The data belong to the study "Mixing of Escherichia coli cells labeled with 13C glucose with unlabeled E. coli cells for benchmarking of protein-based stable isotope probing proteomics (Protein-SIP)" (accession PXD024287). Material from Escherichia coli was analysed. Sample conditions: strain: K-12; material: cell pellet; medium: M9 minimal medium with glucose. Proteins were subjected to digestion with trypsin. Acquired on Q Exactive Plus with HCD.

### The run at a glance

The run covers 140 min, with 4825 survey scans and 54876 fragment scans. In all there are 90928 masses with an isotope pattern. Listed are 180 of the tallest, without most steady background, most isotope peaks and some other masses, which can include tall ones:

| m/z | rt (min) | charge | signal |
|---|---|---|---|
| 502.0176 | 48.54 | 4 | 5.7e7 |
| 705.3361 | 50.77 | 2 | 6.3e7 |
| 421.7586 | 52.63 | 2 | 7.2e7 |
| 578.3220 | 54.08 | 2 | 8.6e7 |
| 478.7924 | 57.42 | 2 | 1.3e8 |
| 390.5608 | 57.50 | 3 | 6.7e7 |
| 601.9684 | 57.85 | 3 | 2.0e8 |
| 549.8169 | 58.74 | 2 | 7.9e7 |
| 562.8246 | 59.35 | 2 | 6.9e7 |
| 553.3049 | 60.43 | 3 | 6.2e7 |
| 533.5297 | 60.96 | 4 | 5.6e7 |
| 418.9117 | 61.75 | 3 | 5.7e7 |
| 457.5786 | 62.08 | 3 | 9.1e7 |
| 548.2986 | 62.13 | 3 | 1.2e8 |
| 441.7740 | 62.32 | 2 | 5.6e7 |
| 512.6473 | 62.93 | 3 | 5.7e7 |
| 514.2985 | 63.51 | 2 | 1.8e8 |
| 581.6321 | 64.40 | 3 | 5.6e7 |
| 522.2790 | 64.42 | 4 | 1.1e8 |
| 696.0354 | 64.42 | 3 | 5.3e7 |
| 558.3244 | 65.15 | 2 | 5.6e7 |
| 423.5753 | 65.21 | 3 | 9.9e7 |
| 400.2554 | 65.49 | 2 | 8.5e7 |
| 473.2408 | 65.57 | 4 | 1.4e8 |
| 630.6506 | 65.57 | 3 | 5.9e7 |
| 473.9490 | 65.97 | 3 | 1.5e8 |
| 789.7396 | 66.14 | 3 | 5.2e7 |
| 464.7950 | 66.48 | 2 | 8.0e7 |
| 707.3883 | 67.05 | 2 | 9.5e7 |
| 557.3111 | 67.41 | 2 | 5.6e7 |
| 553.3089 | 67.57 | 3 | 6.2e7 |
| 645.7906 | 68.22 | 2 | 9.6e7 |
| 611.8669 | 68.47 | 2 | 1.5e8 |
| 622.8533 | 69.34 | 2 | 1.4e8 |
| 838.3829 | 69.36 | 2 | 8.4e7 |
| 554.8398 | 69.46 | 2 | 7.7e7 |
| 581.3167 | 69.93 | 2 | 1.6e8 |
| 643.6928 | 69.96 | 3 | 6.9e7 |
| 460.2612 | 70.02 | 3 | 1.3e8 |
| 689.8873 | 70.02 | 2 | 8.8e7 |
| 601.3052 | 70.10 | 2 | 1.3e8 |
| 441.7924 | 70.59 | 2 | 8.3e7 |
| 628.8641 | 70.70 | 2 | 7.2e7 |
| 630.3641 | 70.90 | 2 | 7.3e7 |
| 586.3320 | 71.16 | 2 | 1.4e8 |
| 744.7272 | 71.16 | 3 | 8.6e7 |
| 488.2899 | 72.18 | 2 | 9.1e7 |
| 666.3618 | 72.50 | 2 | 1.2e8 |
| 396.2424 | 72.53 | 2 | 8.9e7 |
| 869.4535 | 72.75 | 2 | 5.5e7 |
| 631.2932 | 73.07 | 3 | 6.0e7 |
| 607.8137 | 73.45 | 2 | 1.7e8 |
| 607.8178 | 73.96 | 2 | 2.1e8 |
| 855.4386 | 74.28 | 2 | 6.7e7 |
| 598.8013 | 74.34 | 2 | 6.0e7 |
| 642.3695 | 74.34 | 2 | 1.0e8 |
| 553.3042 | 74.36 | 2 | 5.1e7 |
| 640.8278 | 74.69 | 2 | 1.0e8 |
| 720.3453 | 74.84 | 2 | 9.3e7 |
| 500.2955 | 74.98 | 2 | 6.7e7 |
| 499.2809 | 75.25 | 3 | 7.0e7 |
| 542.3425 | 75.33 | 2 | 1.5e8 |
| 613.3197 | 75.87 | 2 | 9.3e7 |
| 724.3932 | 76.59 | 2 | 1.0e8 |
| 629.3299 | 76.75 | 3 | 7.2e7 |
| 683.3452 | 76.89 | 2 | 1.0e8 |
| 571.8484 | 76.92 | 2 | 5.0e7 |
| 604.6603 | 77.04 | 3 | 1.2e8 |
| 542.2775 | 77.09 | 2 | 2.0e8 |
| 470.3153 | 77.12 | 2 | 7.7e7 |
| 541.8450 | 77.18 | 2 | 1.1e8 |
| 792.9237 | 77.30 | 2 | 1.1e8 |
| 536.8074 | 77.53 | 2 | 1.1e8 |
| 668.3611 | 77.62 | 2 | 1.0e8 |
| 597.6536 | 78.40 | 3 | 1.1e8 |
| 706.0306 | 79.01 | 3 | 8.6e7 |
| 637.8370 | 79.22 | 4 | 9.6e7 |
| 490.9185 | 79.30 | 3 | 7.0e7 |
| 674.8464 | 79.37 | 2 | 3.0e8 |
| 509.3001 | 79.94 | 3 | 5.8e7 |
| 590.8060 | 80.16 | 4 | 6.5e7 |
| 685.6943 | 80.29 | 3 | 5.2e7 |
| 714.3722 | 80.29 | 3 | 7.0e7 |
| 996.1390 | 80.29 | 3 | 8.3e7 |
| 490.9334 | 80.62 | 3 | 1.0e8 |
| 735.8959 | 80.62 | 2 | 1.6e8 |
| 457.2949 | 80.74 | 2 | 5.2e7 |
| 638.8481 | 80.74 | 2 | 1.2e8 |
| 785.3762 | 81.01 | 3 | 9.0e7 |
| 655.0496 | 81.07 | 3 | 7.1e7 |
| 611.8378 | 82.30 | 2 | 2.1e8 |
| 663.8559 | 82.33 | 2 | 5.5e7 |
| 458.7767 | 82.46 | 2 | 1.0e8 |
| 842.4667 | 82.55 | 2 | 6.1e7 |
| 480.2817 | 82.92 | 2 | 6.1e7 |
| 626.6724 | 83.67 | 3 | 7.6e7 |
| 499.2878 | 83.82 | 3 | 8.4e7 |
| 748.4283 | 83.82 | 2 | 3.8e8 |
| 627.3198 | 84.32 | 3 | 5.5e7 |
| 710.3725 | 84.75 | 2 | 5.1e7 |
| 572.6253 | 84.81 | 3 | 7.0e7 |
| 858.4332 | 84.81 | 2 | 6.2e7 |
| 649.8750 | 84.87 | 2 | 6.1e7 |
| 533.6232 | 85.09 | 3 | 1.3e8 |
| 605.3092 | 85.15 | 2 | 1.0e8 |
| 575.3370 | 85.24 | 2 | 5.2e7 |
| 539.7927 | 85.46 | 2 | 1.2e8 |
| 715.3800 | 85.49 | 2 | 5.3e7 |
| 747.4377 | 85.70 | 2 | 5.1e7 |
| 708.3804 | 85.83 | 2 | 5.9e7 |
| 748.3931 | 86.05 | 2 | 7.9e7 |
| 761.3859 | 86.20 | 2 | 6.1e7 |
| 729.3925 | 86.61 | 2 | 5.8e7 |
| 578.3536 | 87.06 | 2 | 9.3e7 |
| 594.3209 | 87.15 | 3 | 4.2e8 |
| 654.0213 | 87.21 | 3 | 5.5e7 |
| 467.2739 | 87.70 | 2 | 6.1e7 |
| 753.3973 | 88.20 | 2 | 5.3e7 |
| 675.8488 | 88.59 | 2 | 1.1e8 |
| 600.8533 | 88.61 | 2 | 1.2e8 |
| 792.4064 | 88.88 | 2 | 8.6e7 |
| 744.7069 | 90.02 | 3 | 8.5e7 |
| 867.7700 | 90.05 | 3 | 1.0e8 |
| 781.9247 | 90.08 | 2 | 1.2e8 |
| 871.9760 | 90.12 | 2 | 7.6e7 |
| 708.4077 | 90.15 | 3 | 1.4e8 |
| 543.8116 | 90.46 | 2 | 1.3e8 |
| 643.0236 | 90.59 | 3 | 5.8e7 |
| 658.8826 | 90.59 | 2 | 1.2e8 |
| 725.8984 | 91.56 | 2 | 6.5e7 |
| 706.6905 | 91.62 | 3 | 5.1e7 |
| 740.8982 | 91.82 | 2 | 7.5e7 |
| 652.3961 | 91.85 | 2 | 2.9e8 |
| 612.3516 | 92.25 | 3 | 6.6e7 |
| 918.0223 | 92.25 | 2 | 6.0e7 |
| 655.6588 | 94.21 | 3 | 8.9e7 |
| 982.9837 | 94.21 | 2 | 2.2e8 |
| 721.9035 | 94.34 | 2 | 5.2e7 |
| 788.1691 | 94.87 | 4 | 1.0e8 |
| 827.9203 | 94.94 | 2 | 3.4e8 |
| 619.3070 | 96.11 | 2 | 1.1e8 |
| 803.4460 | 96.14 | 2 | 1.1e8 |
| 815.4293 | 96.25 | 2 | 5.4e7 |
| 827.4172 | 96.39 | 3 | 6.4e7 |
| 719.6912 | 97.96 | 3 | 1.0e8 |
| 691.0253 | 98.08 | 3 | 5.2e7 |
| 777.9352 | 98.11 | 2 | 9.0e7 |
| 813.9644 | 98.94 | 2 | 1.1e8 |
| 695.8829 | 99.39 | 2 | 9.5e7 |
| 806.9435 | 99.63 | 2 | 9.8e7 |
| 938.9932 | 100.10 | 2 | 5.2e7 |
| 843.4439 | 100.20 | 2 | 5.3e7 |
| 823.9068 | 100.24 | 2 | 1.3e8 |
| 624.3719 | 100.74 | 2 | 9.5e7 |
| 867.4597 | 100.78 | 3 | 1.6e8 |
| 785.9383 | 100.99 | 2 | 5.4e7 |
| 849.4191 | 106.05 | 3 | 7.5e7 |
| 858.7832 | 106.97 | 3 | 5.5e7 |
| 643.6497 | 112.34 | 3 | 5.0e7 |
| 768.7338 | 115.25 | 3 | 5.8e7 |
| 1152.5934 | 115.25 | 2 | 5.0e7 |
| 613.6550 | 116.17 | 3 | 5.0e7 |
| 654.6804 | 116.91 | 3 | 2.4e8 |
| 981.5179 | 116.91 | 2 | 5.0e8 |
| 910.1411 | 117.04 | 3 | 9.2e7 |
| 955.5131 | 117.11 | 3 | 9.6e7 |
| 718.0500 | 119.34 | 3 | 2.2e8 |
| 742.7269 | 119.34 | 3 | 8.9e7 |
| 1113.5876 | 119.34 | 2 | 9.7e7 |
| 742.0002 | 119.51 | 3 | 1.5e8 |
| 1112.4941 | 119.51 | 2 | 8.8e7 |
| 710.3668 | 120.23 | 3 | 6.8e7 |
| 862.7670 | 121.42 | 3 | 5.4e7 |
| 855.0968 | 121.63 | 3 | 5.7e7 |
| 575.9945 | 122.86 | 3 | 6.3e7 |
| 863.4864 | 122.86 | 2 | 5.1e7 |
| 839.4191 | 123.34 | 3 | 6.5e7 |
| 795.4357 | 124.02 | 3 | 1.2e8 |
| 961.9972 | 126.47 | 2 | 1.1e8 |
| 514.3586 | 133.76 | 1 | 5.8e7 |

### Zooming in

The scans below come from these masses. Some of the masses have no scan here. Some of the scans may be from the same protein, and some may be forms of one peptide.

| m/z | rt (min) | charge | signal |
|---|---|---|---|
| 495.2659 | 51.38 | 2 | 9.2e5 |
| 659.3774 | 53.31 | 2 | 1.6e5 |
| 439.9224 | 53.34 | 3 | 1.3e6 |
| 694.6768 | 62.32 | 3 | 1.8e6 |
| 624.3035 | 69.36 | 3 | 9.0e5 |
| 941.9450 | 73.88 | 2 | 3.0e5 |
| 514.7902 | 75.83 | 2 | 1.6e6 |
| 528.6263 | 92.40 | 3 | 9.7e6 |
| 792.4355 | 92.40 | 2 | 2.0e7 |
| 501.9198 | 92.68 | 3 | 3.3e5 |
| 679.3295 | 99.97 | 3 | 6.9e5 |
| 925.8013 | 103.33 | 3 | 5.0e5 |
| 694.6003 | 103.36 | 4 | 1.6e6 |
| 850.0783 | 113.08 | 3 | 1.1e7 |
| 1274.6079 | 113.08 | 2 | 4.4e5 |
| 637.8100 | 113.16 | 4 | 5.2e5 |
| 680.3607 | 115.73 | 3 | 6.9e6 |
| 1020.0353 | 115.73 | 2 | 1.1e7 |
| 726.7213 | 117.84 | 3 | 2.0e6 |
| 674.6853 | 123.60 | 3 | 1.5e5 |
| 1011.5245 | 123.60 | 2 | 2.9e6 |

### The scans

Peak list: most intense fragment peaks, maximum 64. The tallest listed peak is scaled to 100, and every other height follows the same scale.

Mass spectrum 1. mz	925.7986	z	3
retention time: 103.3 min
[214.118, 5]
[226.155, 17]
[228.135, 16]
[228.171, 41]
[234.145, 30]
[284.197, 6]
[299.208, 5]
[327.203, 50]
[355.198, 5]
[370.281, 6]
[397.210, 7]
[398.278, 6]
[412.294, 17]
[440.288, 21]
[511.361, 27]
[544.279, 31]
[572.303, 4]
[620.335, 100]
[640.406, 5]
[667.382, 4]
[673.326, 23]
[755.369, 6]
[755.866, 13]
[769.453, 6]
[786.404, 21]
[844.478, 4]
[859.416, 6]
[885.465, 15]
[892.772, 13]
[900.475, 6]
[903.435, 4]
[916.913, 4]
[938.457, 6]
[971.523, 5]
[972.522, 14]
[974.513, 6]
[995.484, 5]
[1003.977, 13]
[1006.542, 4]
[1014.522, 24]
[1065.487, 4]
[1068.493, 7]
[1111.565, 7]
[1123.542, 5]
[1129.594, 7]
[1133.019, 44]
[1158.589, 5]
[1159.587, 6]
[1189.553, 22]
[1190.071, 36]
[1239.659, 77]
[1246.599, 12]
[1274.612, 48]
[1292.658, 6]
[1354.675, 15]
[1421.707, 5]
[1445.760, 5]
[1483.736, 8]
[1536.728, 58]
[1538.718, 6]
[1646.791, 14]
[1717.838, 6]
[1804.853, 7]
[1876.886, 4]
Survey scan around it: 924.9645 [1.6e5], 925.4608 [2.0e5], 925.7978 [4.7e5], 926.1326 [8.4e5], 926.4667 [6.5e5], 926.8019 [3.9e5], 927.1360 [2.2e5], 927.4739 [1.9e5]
Proposed peptides:
1) VKGLIEEMASAYEDPKEVIEFYSK (0.99)
From: Trigger factor (tig, P0A851)
What each peak is:
234.145: y2
397.210: y3
544.279: y4
673.326: y5
786.404: y6
885.465: y7
1014.522: y8
1239.659: y10
620.335: y10++
1354.675: y11
1483.736: y12
1646.791: y13
1717.838: y14
859.416: y14++
1804.853: y15
938.457: y16++
1003.977: y17++
1068.493: y18++
1133.019: y19++
1189.553: y20++
1274.612: y22++
892.772: y23+++
228.171: b2
398.278: b4
511.361: b5
640.406: b6
769.453: b7
900.475: b8
971.523: b9
1129.594: b11
1292.658: b12
1421.707: b13
1536.728: b14
995.484: b18++
1190.071: b21++
1111.565: b11-H2O
370.281: a4
226.155: internal PK
284.197: internal GLI
299.208: internal KGL
355.198: internal PKE
412.294: internal KGLI

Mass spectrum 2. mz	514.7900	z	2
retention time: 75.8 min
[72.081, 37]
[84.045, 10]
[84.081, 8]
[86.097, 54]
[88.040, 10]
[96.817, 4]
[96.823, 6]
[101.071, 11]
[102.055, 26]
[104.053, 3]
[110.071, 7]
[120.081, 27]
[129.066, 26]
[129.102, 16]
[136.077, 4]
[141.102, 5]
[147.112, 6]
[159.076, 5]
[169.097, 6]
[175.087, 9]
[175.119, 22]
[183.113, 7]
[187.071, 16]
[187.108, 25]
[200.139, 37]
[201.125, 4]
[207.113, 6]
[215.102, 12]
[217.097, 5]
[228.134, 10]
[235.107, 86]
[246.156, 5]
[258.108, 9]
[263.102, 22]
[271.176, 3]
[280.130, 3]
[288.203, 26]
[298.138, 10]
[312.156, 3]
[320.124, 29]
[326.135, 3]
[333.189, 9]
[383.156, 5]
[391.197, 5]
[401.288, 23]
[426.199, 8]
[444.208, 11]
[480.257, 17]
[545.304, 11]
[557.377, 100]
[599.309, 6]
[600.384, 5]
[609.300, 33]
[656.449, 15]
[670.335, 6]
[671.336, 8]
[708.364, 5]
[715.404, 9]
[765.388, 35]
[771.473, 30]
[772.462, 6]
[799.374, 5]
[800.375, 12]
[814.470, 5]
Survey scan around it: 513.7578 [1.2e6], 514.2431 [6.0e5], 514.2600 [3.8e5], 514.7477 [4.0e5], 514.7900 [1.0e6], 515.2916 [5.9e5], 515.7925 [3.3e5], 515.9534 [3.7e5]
Proposed peptides:
1) DVVDAAVALR (0.99)
From: HTH-type transcriptional regulator CysB (cysB, P0A9F5)
What each peak is:
175.119: y1
288.203: y2
600.384: y6
715.404: y7
814.470: y8
215.102: b2
670.335: b7
271.176: y2-NH3
88.040: a1
187.108: a2
258.108: internal DAA
72.081: V immonium
86.097: L/I immonium

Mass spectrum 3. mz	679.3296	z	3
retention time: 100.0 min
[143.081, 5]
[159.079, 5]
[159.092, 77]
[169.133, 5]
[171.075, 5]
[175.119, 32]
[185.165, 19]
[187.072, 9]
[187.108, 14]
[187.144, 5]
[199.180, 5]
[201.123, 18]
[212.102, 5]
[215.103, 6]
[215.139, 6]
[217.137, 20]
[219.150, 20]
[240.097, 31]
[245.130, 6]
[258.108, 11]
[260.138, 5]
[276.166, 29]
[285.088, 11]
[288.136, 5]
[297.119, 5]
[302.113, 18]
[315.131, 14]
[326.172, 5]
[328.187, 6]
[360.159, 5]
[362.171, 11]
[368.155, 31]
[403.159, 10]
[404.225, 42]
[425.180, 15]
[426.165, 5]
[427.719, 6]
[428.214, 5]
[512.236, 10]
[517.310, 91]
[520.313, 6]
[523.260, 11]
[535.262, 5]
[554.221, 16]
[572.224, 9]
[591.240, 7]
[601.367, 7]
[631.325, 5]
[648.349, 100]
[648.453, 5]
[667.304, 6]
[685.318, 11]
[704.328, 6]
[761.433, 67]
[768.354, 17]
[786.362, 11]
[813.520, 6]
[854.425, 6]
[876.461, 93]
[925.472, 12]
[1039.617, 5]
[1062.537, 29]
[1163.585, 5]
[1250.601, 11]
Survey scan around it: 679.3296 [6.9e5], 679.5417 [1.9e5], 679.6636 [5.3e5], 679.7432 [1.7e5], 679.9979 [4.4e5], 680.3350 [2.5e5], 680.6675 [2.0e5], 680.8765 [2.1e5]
Proposed peptides:
1) EQQGELTSTWDLMLQTR (0.99)
From: Methyl-accepting chemotaxis protein II (tar, P07017)
What each peak is:
175.119: y1
276.166: y2
404.225: y3
517.310: y4
648.349: y5
761.433: y6
876.461: y7
1062.537: y8
1163.585: y9
258.108: b2
572.224: b5
685.318: b6
786.362: b7
631.325: y5-NH3
523.260: y8-NH3++
240.097: b2-H2O
368.155: b3-H2O
425.180: b4-H2O
426.165: b4-NH3
554.221: b5-H2O
667.304: b6-H2O
768.354: b7-H2O
187.072: internal GE
187.144: internal LT-CO
215.139: internal LT
217.137: internal LM-CO
245.130: internal LM
260.138: internal TW-CO
288.136: internal TW
297.119: internal QGE-H2O
302.113: internal WD
315.131: internal QGE
360.159: internal DLM
403.159: internal TWD
428.214: internal QGEL
159.092: W immonium

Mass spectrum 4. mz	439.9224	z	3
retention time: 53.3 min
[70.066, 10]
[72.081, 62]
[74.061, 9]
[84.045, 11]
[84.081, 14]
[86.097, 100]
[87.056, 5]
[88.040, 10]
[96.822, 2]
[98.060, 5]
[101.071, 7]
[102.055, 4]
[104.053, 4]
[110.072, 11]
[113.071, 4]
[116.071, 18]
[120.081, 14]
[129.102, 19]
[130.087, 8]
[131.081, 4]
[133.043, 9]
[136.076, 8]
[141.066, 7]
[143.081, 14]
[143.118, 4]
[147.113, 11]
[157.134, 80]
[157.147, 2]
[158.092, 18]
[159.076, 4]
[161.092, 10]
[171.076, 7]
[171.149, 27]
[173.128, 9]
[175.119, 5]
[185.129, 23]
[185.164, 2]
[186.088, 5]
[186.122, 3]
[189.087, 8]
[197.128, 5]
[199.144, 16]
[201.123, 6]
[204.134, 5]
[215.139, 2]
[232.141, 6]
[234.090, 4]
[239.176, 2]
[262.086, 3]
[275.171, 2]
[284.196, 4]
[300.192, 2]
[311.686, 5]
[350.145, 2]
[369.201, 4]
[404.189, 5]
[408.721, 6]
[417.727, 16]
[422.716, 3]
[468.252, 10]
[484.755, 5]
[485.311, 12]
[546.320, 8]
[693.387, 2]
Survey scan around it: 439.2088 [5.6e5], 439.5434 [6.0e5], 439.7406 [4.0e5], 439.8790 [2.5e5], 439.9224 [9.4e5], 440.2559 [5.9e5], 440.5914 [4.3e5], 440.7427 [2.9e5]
Proposed peptides:
1) AIVVTPDHPLAGK (0.99)
From: HTH-type transcriptional regulator CysB (cysB, P0A9F5)
What each peak is:
147.113: y1
74.061: y1++
204.134: y2
275.171: y3
485.311: y5
311.686: y6++
369.201: y7++
417.727: y8++
468.252: y9++
185.129: b2
284.196: b3
129.102: y1-H2O
130.087: y1-NH3
186.122: y2-H2O
408.721: y8-H2O++
157.134: a2
171.149: internal VV-CO
173.128: internal VT-CO
199.144: internal VV
201.123: internal VT
300.192: internal VVT
350.145: internal PDH
70.066: P immonium
72.081: V immonium
84.081: K-NH3 immonium
86.097: L/I immonium
88.040: D immonium
110.072: H immonium

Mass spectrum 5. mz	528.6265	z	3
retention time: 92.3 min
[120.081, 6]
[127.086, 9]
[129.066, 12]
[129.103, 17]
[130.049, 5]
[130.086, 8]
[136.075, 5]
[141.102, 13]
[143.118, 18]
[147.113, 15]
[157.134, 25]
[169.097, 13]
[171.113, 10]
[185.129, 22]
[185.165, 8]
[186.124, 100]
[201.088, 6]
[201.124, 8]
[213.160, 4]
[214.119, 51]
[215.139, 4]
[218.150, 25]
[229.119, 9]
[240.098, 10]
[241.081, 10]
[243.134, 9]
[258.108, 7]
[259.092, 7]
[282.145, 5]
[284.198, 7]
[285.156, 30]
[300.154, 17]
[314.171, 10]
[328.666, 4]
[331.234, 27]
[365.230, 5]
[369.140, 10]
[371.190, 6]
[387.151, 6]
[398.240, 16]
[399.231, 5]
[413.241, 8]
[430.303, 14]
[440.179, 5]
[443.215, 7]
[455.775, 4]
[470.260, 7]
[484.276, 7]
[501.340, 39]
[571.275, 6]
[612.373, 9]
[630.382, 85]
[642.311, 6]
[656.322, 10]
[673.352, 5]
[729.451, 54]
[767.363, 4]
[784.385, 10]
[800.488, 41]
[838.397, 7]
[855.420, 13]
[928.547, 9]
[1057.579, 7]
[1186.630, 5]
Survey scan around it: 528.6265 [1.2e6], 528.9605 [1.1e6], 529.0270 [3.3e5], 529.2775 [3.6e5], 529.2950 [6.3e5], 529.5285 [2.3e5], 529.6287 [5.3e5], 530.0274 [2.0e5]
Proposed peptides:
1) NVALEEQAVEAVLAK (0.99)
From: Trigger factor (tig, P0A851)
What each peak is:
147.113: y1
218.150: y2
331.234: y3
430.303: y4
501.340: y5
630.382: y6
729.451: y7
365.230: y7++
800.488: y8
928.547: y9
1057.579: y10
1186.630: y11
214.119: b2
285.156: b3
398.240: b4
656.322: b6
784.385: b7
855.420: b8
129.103: y1-H2O
130.086: y1-NH3
201.124: y2-NH3
612.373: y6-H2O
455.775: y9-H2O++
767.363: b7-NH3
838.397: b8-NH3
186.124: a2
143.118: internal VA-CO
157.134: internal AL-CO
171.113: internal VA
185.129: internal AL
185.165: internal VL-CO
201.088: internal EA
213.160: internal VL
215.139: internal LE-CO
229.119: internal VE
240.098: internal EQ-H2O
241.081: internal EE-H2O
243.134: internal LE
258.108: internal EQ
259.092: internal EE
282.145: internal AVE-H2O
284.198: internal VAL
300.154: internal AVE
314.171: internal ALE
369.140: internal EEQ-H2O
371.190: internal AVEA
387.151: internal EEQ
413.241: internal VALE
443.215: internal ALEE

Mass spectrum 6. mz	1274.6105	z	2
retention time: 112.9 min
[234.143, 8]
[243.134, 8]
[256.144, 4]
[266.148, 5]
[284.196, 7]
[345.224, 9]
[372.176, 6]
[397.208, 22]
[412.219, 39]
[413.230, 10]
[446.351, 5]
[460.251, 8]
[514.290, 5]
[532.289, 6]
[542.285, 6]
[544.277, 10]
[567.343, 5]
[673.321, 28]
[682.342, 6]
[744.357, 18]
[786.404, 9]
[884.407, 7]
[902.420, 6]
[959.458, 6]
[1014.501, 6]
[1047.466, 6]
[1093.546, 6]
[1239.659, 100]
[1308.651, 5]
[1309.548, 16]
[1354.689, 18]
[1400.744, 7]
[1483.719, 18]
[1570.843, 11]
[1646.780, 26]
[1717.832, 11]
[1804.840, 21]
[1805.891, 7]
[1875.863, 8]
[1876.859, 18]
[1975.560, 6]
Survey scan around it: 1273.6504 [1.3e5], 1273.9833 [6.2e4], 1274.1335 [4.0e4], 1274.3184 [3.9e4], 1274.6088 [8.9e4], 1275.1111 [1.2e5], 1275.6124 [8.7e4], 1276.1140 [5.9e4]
Compared with scan 1, the neutral mass is about 227.17 Da lighter. Shared peaks include scan 1's y6, y8, y10, y11, y12, y13, y14 and y15. Moved by the same mass: that scan's b5 to 284.196 (b3 here), b7 to 542.285 (b5 here), b8 to 673.321 (b6 here), b9 to 744.357 (b7 here), b11 to 902.420 (b9 here).
Proposed peptides:
1) GLIEEMASAYEDPKEVIEFYSK (0.99)
From: Trigger factor (tig, P0A851)
What each peak is:
234.143: y2
397.208: y3
544.277: y4
786.404: y6
1014.501: y8
1239.659: y10
1354.689: y11
1483.719: y12
1646.780: y13
1717.832: y14
1804.840: y15
284.196: b3
542.285: b5
673.321: b6
744.357: b7
902.420: b9
1309.548: b12
884.407: b9-H2O
1047.466: b10-H2O
243.134: internal IE
372.176: internal IEE

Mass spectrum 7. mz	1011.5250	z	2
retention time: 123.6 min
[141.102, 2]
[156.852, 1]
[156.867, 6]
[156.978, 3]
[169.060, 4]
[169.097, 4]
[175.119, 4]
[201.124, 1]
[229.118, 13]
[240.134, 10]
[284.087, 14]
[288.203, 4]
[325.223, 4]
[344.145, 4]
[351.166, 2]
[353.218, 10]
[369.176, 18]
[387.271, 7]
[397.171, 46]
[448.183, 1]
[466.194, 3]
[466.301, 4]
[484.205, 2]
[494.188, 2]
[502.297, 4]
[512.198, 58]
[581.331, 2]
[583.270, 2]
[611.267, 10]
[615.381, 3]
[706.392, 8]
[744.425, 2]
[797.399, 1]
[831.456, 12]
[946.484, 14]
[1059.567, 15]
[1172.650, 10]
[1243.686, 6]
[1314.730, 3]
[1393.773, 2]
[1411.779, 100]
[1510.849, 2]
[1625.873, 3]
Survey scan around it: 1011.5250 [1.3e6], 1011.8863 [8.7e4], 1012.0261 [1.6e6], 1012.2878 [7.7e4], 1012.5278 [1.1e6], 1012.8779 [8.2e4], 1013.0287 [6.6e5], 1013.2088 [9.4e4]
Proposed peptides:
1) AN(-17.03)DIDVPAALIDSEIDVLR (0.75)
2) none of these (0.25)
From: Trigger factor (tig, P0A851), if the peptide is right
What each peak is:
175.119: y1
288.203: y2
387.271: y3
502.297: y4
615.381: y5
744.425: y6
831.456: y7
946.484: y8
1059.567: y9
1172.650: y10
1243.686: y11
1314.730: y12
1411.779: y13
706.392: y13++
1510.849: y14
1625.873: y15
169.060: b2
284.087: b3
397.171: b4
512.198: b5
611.267: b6
1393.773: y13-H2O
494.188: b5-H2O
369.176: a4
484.205: a5
583.270: a6
141.102: internal PA-CO
169.097: internal PA
201.124: internal DI-CO
229.118: internal DI
240.134: internal PAA
344.145: internal DID
353.218: internal PAAL
466.301: internal PAALI
581.331: internal PAALID

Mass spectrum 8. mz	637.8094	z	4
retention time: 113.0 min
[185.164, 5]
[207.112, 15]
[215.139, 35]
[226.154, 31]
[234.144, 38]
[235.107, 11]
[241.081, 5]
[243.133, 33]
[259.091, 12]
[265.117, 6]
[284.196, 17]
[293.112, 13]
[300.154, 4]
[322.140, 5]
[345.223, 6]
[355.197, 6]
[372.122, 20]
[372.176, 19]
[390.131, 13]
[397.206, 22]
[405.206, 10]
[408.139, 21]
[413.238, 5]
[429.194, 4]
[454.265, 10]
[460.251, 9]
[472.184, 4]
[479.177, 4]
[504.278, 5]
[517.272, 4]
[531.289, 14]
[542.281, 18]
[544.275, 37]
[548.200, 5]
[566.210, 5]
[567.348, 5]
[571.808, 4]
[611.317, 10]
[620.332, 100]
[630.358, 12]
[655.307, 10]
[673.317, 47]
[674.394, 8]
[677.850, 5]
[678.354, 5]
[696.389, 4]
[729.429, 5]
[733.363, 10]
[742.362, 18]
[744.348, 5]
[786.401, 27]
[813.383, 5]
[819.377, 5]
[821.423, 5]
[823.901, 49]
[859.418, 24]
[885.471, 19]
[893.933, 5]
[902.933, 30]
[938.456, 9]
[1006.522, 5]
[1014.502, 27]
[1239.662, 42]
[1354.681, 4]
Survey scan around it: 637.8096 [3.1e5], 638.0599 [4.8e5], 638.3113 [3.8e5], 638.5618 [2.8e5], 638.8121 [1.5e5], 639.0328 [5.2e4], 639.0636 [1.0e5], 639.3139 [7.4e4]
Same neutral mass as scan 6, at another charge and at about the same time. Recurring here: that scan's b7, y2, y3, y4, y6, y8, y10 and y11.
Proposed peptides:
1) GLIEEMASAYEDPKEVIEFYSK (0.99)
From: Trigger factor (tig, P0A851)
What each peak is:
234.144: y2
397.206: y3
544.275: y4
786.401: y6
885.471: y7
1014.502: y8
571.808: y9++
1239.662: y10
620.332: y10++
1354.681: y11
677.850: y11++
742.362: y12++
823.901: y13++
859.418: y14++
902.933: y15++
284.196: b3
413.238: b4
542.281: b5
673.317: b6
744.348: b7
938.456: b17++
733.363: y12-H2O++
893.933: y15-H2O++
655.307: b6-H2O
813.383: b8-H2O
207.112: internal AY-CO
215.139: internal IE-CO
226.154: internal PK
235.107: internal AY
241.081: internal EE-H2O
243.133: internal IE
259.091: internal EE
265.117: internal YE-CO
293.112: internal YE
322.140: internal SAY
355.197: internal PKE
372.122: internal EEM-H2O
372.176: internal IEE
390.131: internal EEM
408.139: internal YED
454.265: internal PKEV
479.177: internal AYED
567.348: internal PKEVI
696.389: internal PKEVIE
678.354: y11++ M+1

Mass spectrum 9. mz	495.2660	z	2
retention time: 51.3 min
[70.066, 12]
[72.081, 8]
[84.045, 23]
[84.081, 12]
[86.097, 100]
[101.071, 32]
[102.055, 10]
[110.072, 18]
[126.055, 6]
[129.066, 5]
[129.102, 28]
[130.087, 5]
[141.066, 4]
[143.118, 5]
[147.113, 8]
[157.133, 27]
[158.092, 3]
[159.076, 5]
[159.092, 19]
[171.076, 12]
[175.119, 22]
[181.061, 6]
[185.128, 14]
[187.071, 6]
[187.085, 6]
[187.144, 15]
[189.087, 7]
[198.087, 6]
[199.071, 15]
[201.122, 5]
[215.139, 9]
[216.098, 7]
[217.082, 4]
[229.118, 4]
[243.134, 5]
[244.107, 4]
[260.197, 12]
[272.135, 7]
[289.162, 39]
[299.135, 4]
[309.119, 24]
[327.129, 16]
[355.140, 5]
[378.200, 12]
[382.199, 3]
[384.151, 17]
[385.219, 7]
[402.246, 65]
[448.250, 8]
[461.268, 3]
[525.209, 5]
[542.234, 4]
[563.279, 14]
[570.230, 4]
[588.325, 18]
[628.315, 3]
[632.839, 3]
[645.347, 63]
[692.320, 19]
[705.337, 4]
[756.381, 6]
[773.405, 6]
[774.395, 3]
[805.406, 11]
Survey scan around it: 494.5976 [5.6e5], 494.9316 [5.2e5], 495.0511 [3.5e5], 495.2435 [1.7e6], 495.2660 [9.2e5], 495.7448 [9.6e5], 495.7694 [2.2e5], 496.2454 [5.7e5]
Proposed peptides:
1) ALIEDSVSR (0.99)
From: Methyl-accepting chemotaxis protein II (tar, P07017)
What each peak is:
175.119: y1
448.250: y4
563.279: y5
692.320: y6
805.406: y7
185.128: b2
158.092: y1-NH3
157.133: a2
72.081: V immonium
84.045: E-H2O immonium
86.097: L/I immonium
102.055: E immonium
Probable co-eluting peptide: ESQGWLNR [z=2] - b2 217.082, y2 289.162, y3 402.246, y4 588.325, y5 645.347, y6 773.405

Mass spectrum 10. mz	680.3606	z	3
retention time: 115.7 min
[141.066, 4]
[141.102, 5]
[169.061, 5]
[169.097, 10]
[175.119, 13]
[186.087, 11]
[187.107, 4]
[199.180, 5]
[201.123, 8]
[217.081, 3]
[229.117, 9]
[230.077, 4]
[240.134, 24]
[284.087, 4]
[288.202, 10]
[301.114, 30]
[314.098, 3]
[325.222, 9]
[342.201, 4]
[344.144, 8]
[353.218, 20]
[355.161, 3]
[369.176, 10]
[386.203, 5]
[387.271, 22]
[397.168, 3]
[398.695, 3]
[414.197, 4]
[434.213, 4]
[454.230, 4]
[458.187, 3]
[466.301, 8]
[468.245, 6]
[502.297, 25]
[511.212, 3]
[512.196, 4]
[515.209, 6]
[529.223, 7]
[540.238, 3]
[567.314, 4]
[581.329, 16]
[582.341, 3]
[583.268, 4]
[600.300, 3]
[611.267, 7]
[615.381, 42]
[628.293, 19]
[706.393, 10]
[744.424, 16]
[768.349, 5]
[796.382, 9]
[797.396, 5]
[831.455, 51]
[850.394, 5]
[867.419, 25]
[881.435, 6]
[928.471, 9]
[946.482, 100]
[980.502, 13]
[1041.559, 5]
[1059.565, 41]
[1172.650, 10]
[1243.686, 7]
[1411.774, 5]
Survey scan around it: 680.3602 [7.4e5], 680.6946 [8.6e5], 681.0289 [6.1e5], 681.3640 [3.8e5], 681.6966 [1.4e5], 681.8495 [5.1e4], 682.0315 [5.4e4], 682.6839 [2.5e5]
Proposed peptides:
1) ANDIDVPAALIDSEIDVLR (0.99)
From: Trigger factor (tig, P0A851)
What each peak is:
175.119: y1
288.202: y2
387.271: y3
502.297: y4
615.381: y5
744.424: y6
831.455: y7
946.482: y8
1059.565: y9
1172.650: y10
1243.686: y11
1411.774: y13
706.393: y13++
186.087: b2
301.114: b3
414.197: b4
529.223: b5
628.293: b6
796.382: b8
867.419: b9
980.502: b10
928.471: y8-H2O
1041.559: y9-H2O
169.061: b2-NH3
284.087: b3-NH3
397.168: b4-NH3
511.212: b5-H2O
512.196: b5-NH3
611.267: b6-NH3
850.394: b9-NH3
386.203: a4
600.300: a6
141.102: internal PA-CO
169.097: internal PA
201.123: internal DI-CO
217.081: internal SE
229.117: internal DI
230.077: internal ND
240.134: internal PAA
342.201: internal LID
344.144: internal DID
353.218: internal PAAL
458.187: internal NDID
466.301: internal PAALI
581.329: internal PAALID

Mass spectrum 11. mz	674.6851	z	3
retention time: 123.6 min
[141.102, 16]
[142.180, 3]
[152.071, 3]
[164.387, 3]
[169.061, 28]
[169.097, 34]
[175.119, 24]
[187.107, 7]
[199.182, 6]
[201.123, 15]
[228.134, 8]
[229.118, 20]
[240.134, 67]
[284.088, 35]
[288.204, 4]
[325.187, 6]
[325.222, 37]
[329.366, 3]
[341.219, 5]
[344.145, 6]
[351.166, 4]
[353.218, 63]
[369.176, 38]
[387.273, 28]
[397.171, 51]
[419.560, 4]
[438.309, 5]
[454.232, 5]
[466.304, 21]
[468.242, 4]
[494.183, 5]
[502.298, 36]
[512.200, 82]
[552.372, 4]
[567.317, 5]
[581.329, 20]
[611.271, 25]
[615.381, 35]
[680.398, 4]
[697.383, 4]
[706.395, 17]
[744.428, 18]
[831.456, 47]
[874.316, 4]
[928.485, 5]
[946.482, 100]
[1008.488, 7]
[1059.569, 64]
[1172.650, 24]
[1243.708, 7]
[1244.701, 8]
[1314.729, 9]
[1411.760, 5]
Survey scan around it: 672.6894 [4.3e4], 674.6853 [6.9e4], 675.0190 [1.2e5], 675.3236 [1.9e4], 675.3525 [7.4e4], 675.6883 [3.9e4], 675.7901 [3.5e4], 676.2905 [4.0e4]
Relative to scan 10, this peptide measures about 17.03 Da lighter. Recurring here: that scan's y4, y5, y6, y7, y8, y9, y10 and y13++. Moved by the same mass: that scan's b2 to 169.061, b3 to 284.088, b4 to 397.171, b5 to 512.200, b6 to 611.271.
Proposed peptides:
1) AN(-17.03)DIDVPAALIDSEIDVLR (0.75)
2) none of these (0.25)
From: Trigger factor (tig, P0A851), if the peptide is right
What each peak is:
175.119: y1
288.204: y2
387.273: y3
502.298: y4
615.381: y5
744.428: y6
831.456: y7
946.482: y8
1059.569: y9
1172.650: y10
1314.729: y12
706.395: y13++
169.061: b2
284.088: b3
397.171: b4
512.200: b5
611.271: b6
928.485: y8-H2O
697.383: y13-H2O++
494.183: b5-H2O
369.176: a4
141.102: internal PA-CO
169.097: internal PA
201.123: internal DI-CO
229.118: internal DI
240.134: internal PAA
344.145: internal DID
353.218: internal PAAL
466.304: internal PAALI
581.329: internal PAALID

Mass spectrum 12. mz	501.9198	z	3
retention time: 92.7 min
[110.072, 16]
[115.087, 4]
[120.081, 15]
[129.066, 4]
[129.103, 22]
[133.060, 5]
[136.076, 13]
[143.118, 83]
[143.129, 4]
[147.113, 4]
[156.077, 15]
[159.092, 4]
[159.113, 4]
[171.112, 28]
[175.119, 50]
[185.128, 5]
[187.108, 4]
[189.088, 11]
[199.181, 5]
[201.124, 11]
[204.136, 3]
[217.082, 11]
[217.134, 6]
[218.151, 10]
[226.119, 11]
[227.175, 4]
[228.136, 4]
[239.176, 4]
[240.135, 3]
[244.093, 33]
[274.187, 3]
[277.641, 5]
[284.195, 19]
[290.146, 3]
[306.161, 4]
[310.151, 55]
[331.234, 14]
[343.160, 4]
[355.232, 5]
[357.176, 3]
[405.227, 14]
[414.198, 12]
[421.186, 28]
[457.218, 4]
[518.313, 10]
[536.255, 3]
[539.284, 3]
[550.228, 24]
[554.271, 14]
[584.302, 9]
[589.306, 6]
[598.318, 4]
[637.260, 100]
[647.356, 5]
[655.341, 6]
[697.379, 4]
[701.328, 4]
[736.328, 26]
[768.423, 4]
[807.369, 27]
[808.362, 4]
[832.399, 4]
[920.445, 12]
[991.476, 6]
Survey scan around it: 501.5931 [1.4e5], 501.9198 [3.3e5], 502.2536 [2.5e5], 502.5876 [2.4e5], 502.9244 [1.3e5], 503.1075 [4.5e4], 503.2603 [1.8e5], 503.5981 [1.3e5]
Proposed peptides:
1) GIDQVALAVSEMDR (0.99)
From: Methyl-accepting chemotaxis protein II (tar, P07017)
What each peak is:
175.119: y1
290.146: y2
421.186: y3
550.228: y4
637.260: y5
736.328: y6
807.369: y7
920.445: y8
991.476: y9
171.112: b2
414.198: b4
584.302: b6
697.379: b7
768.423: b8
143.118: a2
159.113: internal VS-CO
185.128: internal AL
187.108: internal VS
189.088: internal SE-CO
217.082: internal SE
228.136: internal QV
244.093: internal DQ
284.195: internal VAL
343.160: internal DQV
355.232: internal VALA
357.176: internal IDQ

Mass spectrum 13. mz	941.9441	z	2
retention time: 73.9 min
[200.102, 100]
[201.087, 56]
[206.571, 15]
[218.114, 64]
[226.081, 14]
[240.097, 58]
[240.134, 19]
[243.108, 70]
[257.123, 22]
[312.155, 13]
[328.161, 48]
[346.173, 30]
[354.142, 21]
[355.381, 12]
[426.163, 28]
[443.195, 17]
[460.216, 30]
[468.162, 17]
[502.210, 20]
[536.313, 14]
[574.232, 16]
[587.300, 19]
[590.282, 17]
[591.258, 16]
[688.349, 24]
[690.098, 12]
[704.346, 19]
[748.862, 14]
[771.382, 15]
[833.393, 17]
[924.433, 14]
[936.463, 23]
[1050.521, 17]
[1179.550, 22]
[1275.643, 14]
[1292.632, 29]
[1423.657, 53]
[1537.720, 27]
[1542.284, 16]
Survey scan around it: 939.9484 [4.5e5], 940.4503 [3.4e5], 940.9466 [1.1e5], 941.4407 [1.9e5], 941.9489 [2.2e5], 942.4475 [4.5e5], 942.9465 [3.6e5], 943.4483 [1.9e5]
Proposed peptides:
1) VTEKETTFNELMNQQA (0.99)
From: Trigger factor (tig, P0A851)
What each peak is:
218.114: y2
346.173: y3
460.216: y4
591.258: y5
704.346: y6
833.393: y7
587.300: b5
688.349: b6
936.463: b8
1050.521: b9
1179.550: b10
590.282: b10++
1292.632: b11
1423.657: b12
1537.720: b13
200.102: y2-H2O
201.087: y2-NH3
328.161: y3-H2O
443.195: y4-NH3
574.232: y5-NH3
312.155: b3-H2O
771.382: b7-H2O
243.108: internal NQ
257.123: internal QQ
502.210: internal MNQQ

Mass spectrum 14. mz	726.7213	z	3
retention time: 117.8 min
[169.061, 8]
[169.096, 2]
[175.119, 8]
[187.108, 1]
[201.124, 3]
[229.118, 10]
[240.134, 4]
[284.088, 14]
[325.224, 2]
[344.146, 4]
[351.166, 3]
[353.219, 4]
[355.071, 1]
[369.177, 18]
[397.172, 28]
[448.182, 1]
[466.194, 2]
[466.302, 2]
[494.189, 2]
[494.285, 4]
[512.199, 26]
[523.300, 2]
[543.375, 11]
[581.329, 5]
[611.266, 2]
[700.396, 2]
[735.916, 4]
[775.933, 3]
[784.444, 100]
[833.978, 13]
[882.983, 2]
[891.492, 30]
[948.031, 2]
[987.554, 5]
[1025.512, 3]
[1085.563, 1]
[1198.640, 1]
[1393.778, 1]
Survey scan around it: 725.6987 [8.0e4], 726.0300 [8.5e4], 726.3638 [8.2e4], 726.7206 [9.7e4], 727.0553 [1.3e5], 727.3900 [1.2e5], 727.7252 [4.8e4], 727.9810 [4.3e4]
Proposed peptides:
1) AN(-17.03)DIDVPAALIDSEIDVLRR (0.75)
2) none of these (0.25)
From: Trigger factor (tig, P0A851), if the peptide is right
What each peak is:
175.119: y1
543.375: y4
987.554: y8
494.285: y8++
700.396: y12++
735.916: y13++
784.444: y14++
833.978: y15++
891.492: y16++
948.031: y17++
169.061: b2
284.088: b3
397.172: b4
512.199: b5
611.266: b6
1085.563: y9-NH3
1198.640: y10-NH3
775.933: y14-NH3++
882.983: y16-NH3++
494.189: b5-H2O
369.177: a4
169.096: internal PA
201.124: internal DI-CO
229.118: internal DI
240.134: internal PAA
344.146: internal DID
353.219: internal PAAL
466.302: internal PAALI
581.329: internal PAALID

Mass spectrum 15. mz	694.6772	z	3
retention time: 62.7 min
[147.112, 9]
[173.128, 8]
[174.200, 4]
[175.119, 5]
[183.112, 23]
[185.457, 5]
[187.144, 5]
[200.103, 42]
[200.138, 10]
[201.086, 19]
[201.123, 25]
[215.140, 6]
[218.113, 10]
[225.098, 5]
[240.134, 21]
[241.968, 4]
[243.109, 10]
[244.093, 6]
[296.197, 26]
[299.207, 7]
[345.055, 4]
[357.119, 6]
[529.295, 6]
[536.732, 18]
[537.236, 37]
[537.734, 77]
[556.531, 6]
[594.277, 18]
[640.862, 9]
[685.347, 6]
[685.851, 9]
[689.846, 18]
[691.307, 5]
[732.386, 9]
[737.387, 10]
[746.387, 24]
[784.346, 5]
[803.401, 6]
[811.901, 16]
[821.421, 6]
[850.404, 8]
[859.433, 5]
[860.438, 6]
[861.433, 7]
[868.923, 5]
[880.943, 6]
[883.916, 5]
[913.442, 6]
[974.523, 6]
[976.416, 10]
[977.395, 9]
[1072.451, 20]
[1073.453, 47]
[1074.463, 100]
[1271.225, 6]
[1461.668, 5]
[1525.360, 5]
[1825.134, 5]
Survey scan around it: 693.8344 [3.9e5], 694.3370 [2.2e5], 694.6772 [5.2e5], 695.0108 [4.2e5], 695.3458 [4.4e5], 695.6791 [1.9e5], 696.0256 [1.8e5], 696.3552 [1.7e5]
Proposed peptides:
1) AKVTEKETTFNELMNQQA (0.90)
From: Trigger factor (tig, P0A851)
What each peak is:
218.113: y2
200.138: b2
299.207: b3
529.295: b5
689.846: b12++
746.387: b13++
811.901: b14++
868.923: b15++
200.103: y2-H2O
201.086: y2-NH3
183.112: b2-NH3
737.387: b13-H2O++
803.401: b14-NH3++

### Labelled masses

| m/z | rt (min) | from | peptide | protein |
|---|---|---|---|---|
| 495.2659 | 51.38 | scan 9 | ALIEDSVSR | tar |
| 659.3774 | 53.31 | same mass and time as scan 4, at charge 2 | AIVVTPDHPLAGK | cysB |
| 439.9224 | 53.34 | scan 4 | AIVVTPDHPLAGK | cysB |
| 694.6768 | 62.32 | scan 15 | AKVTEKETTFNELMNQQA | tig |
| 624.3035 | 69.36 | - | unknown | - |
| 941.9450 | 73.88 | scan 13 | VTEKETTFNELMNQQA | tig |
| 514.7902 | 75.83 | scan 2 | DVVDAAVALR | cysB |
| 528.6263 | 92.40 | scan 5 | NVALEEQAVEAVLAK | tig |
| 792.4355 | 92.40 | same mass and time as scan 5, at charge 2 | NVALEEQAVEAVLAK | tig |
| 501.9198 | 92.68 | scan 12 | GIDQVALAVSEMDR | tar |
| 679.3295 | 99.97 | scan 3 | EQQGELTSTWDLMLQTR | tar |
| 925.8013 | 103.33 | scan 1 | VKGLIEEMASAYEDPKEVIEFYSK | tig |
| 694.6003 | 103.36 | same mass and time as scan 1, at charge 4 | VKGLIEEMASAYEDPKEVIEFYSK | tig |
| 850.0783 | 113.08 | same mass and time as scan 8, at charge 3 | GLIEEMASAYEDPKEVIEFYSK | tig |
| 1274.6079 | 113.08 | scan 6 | GLIEEMASAYEDPKEVIEFYSK | tig |
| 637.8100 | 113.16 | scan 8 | GLIEEMASAYEDPKEVIEFYSK | tig |
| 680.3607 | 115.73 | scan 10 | ANDIDVPAALIDSEIDVLR | tig |
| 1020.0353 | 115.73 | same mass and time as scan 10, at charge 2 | ANDIDVPAALIDSEIDVLR | tig |
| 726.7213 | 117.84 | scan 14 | AN(-17.03)DIDVPAALIDSEIDVLRR (uncertain) | tig, if the peptide is right |
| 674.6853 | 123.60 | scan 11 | AN(-17.03)DIDVPAALIDSEIDVLR (uncertain) | tig, if the peptide is right |
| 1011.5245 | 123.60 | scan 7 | AN(-17.03)DIDVPAALIDSEIDVLR (uncertain) | tig, if the peptide is right |

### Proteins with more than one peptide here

- Scans 1, 5, 6, 8, 10, 13 and 15: 6 peptides of Trigger factor (tig, P0A851). These scans cover residues 297-315, 367-390 and 400-432 of its 432 residues. Scans 7, 11 and 14 may belong here too.
- Scans 2 and 4: 2 peptides of HTH-type transcriptional regulator CysB (cysB, P0A9F5). These scans cover residues 169-181 and 298-307 of its 324 residues.
- Scans 3, 9 and 12: 3 peptides of Methyl-accepting chemotaxis protein II (tar, P07017). These scans cover residues 48-64, 417-425 and 467-480 of its 553 residues.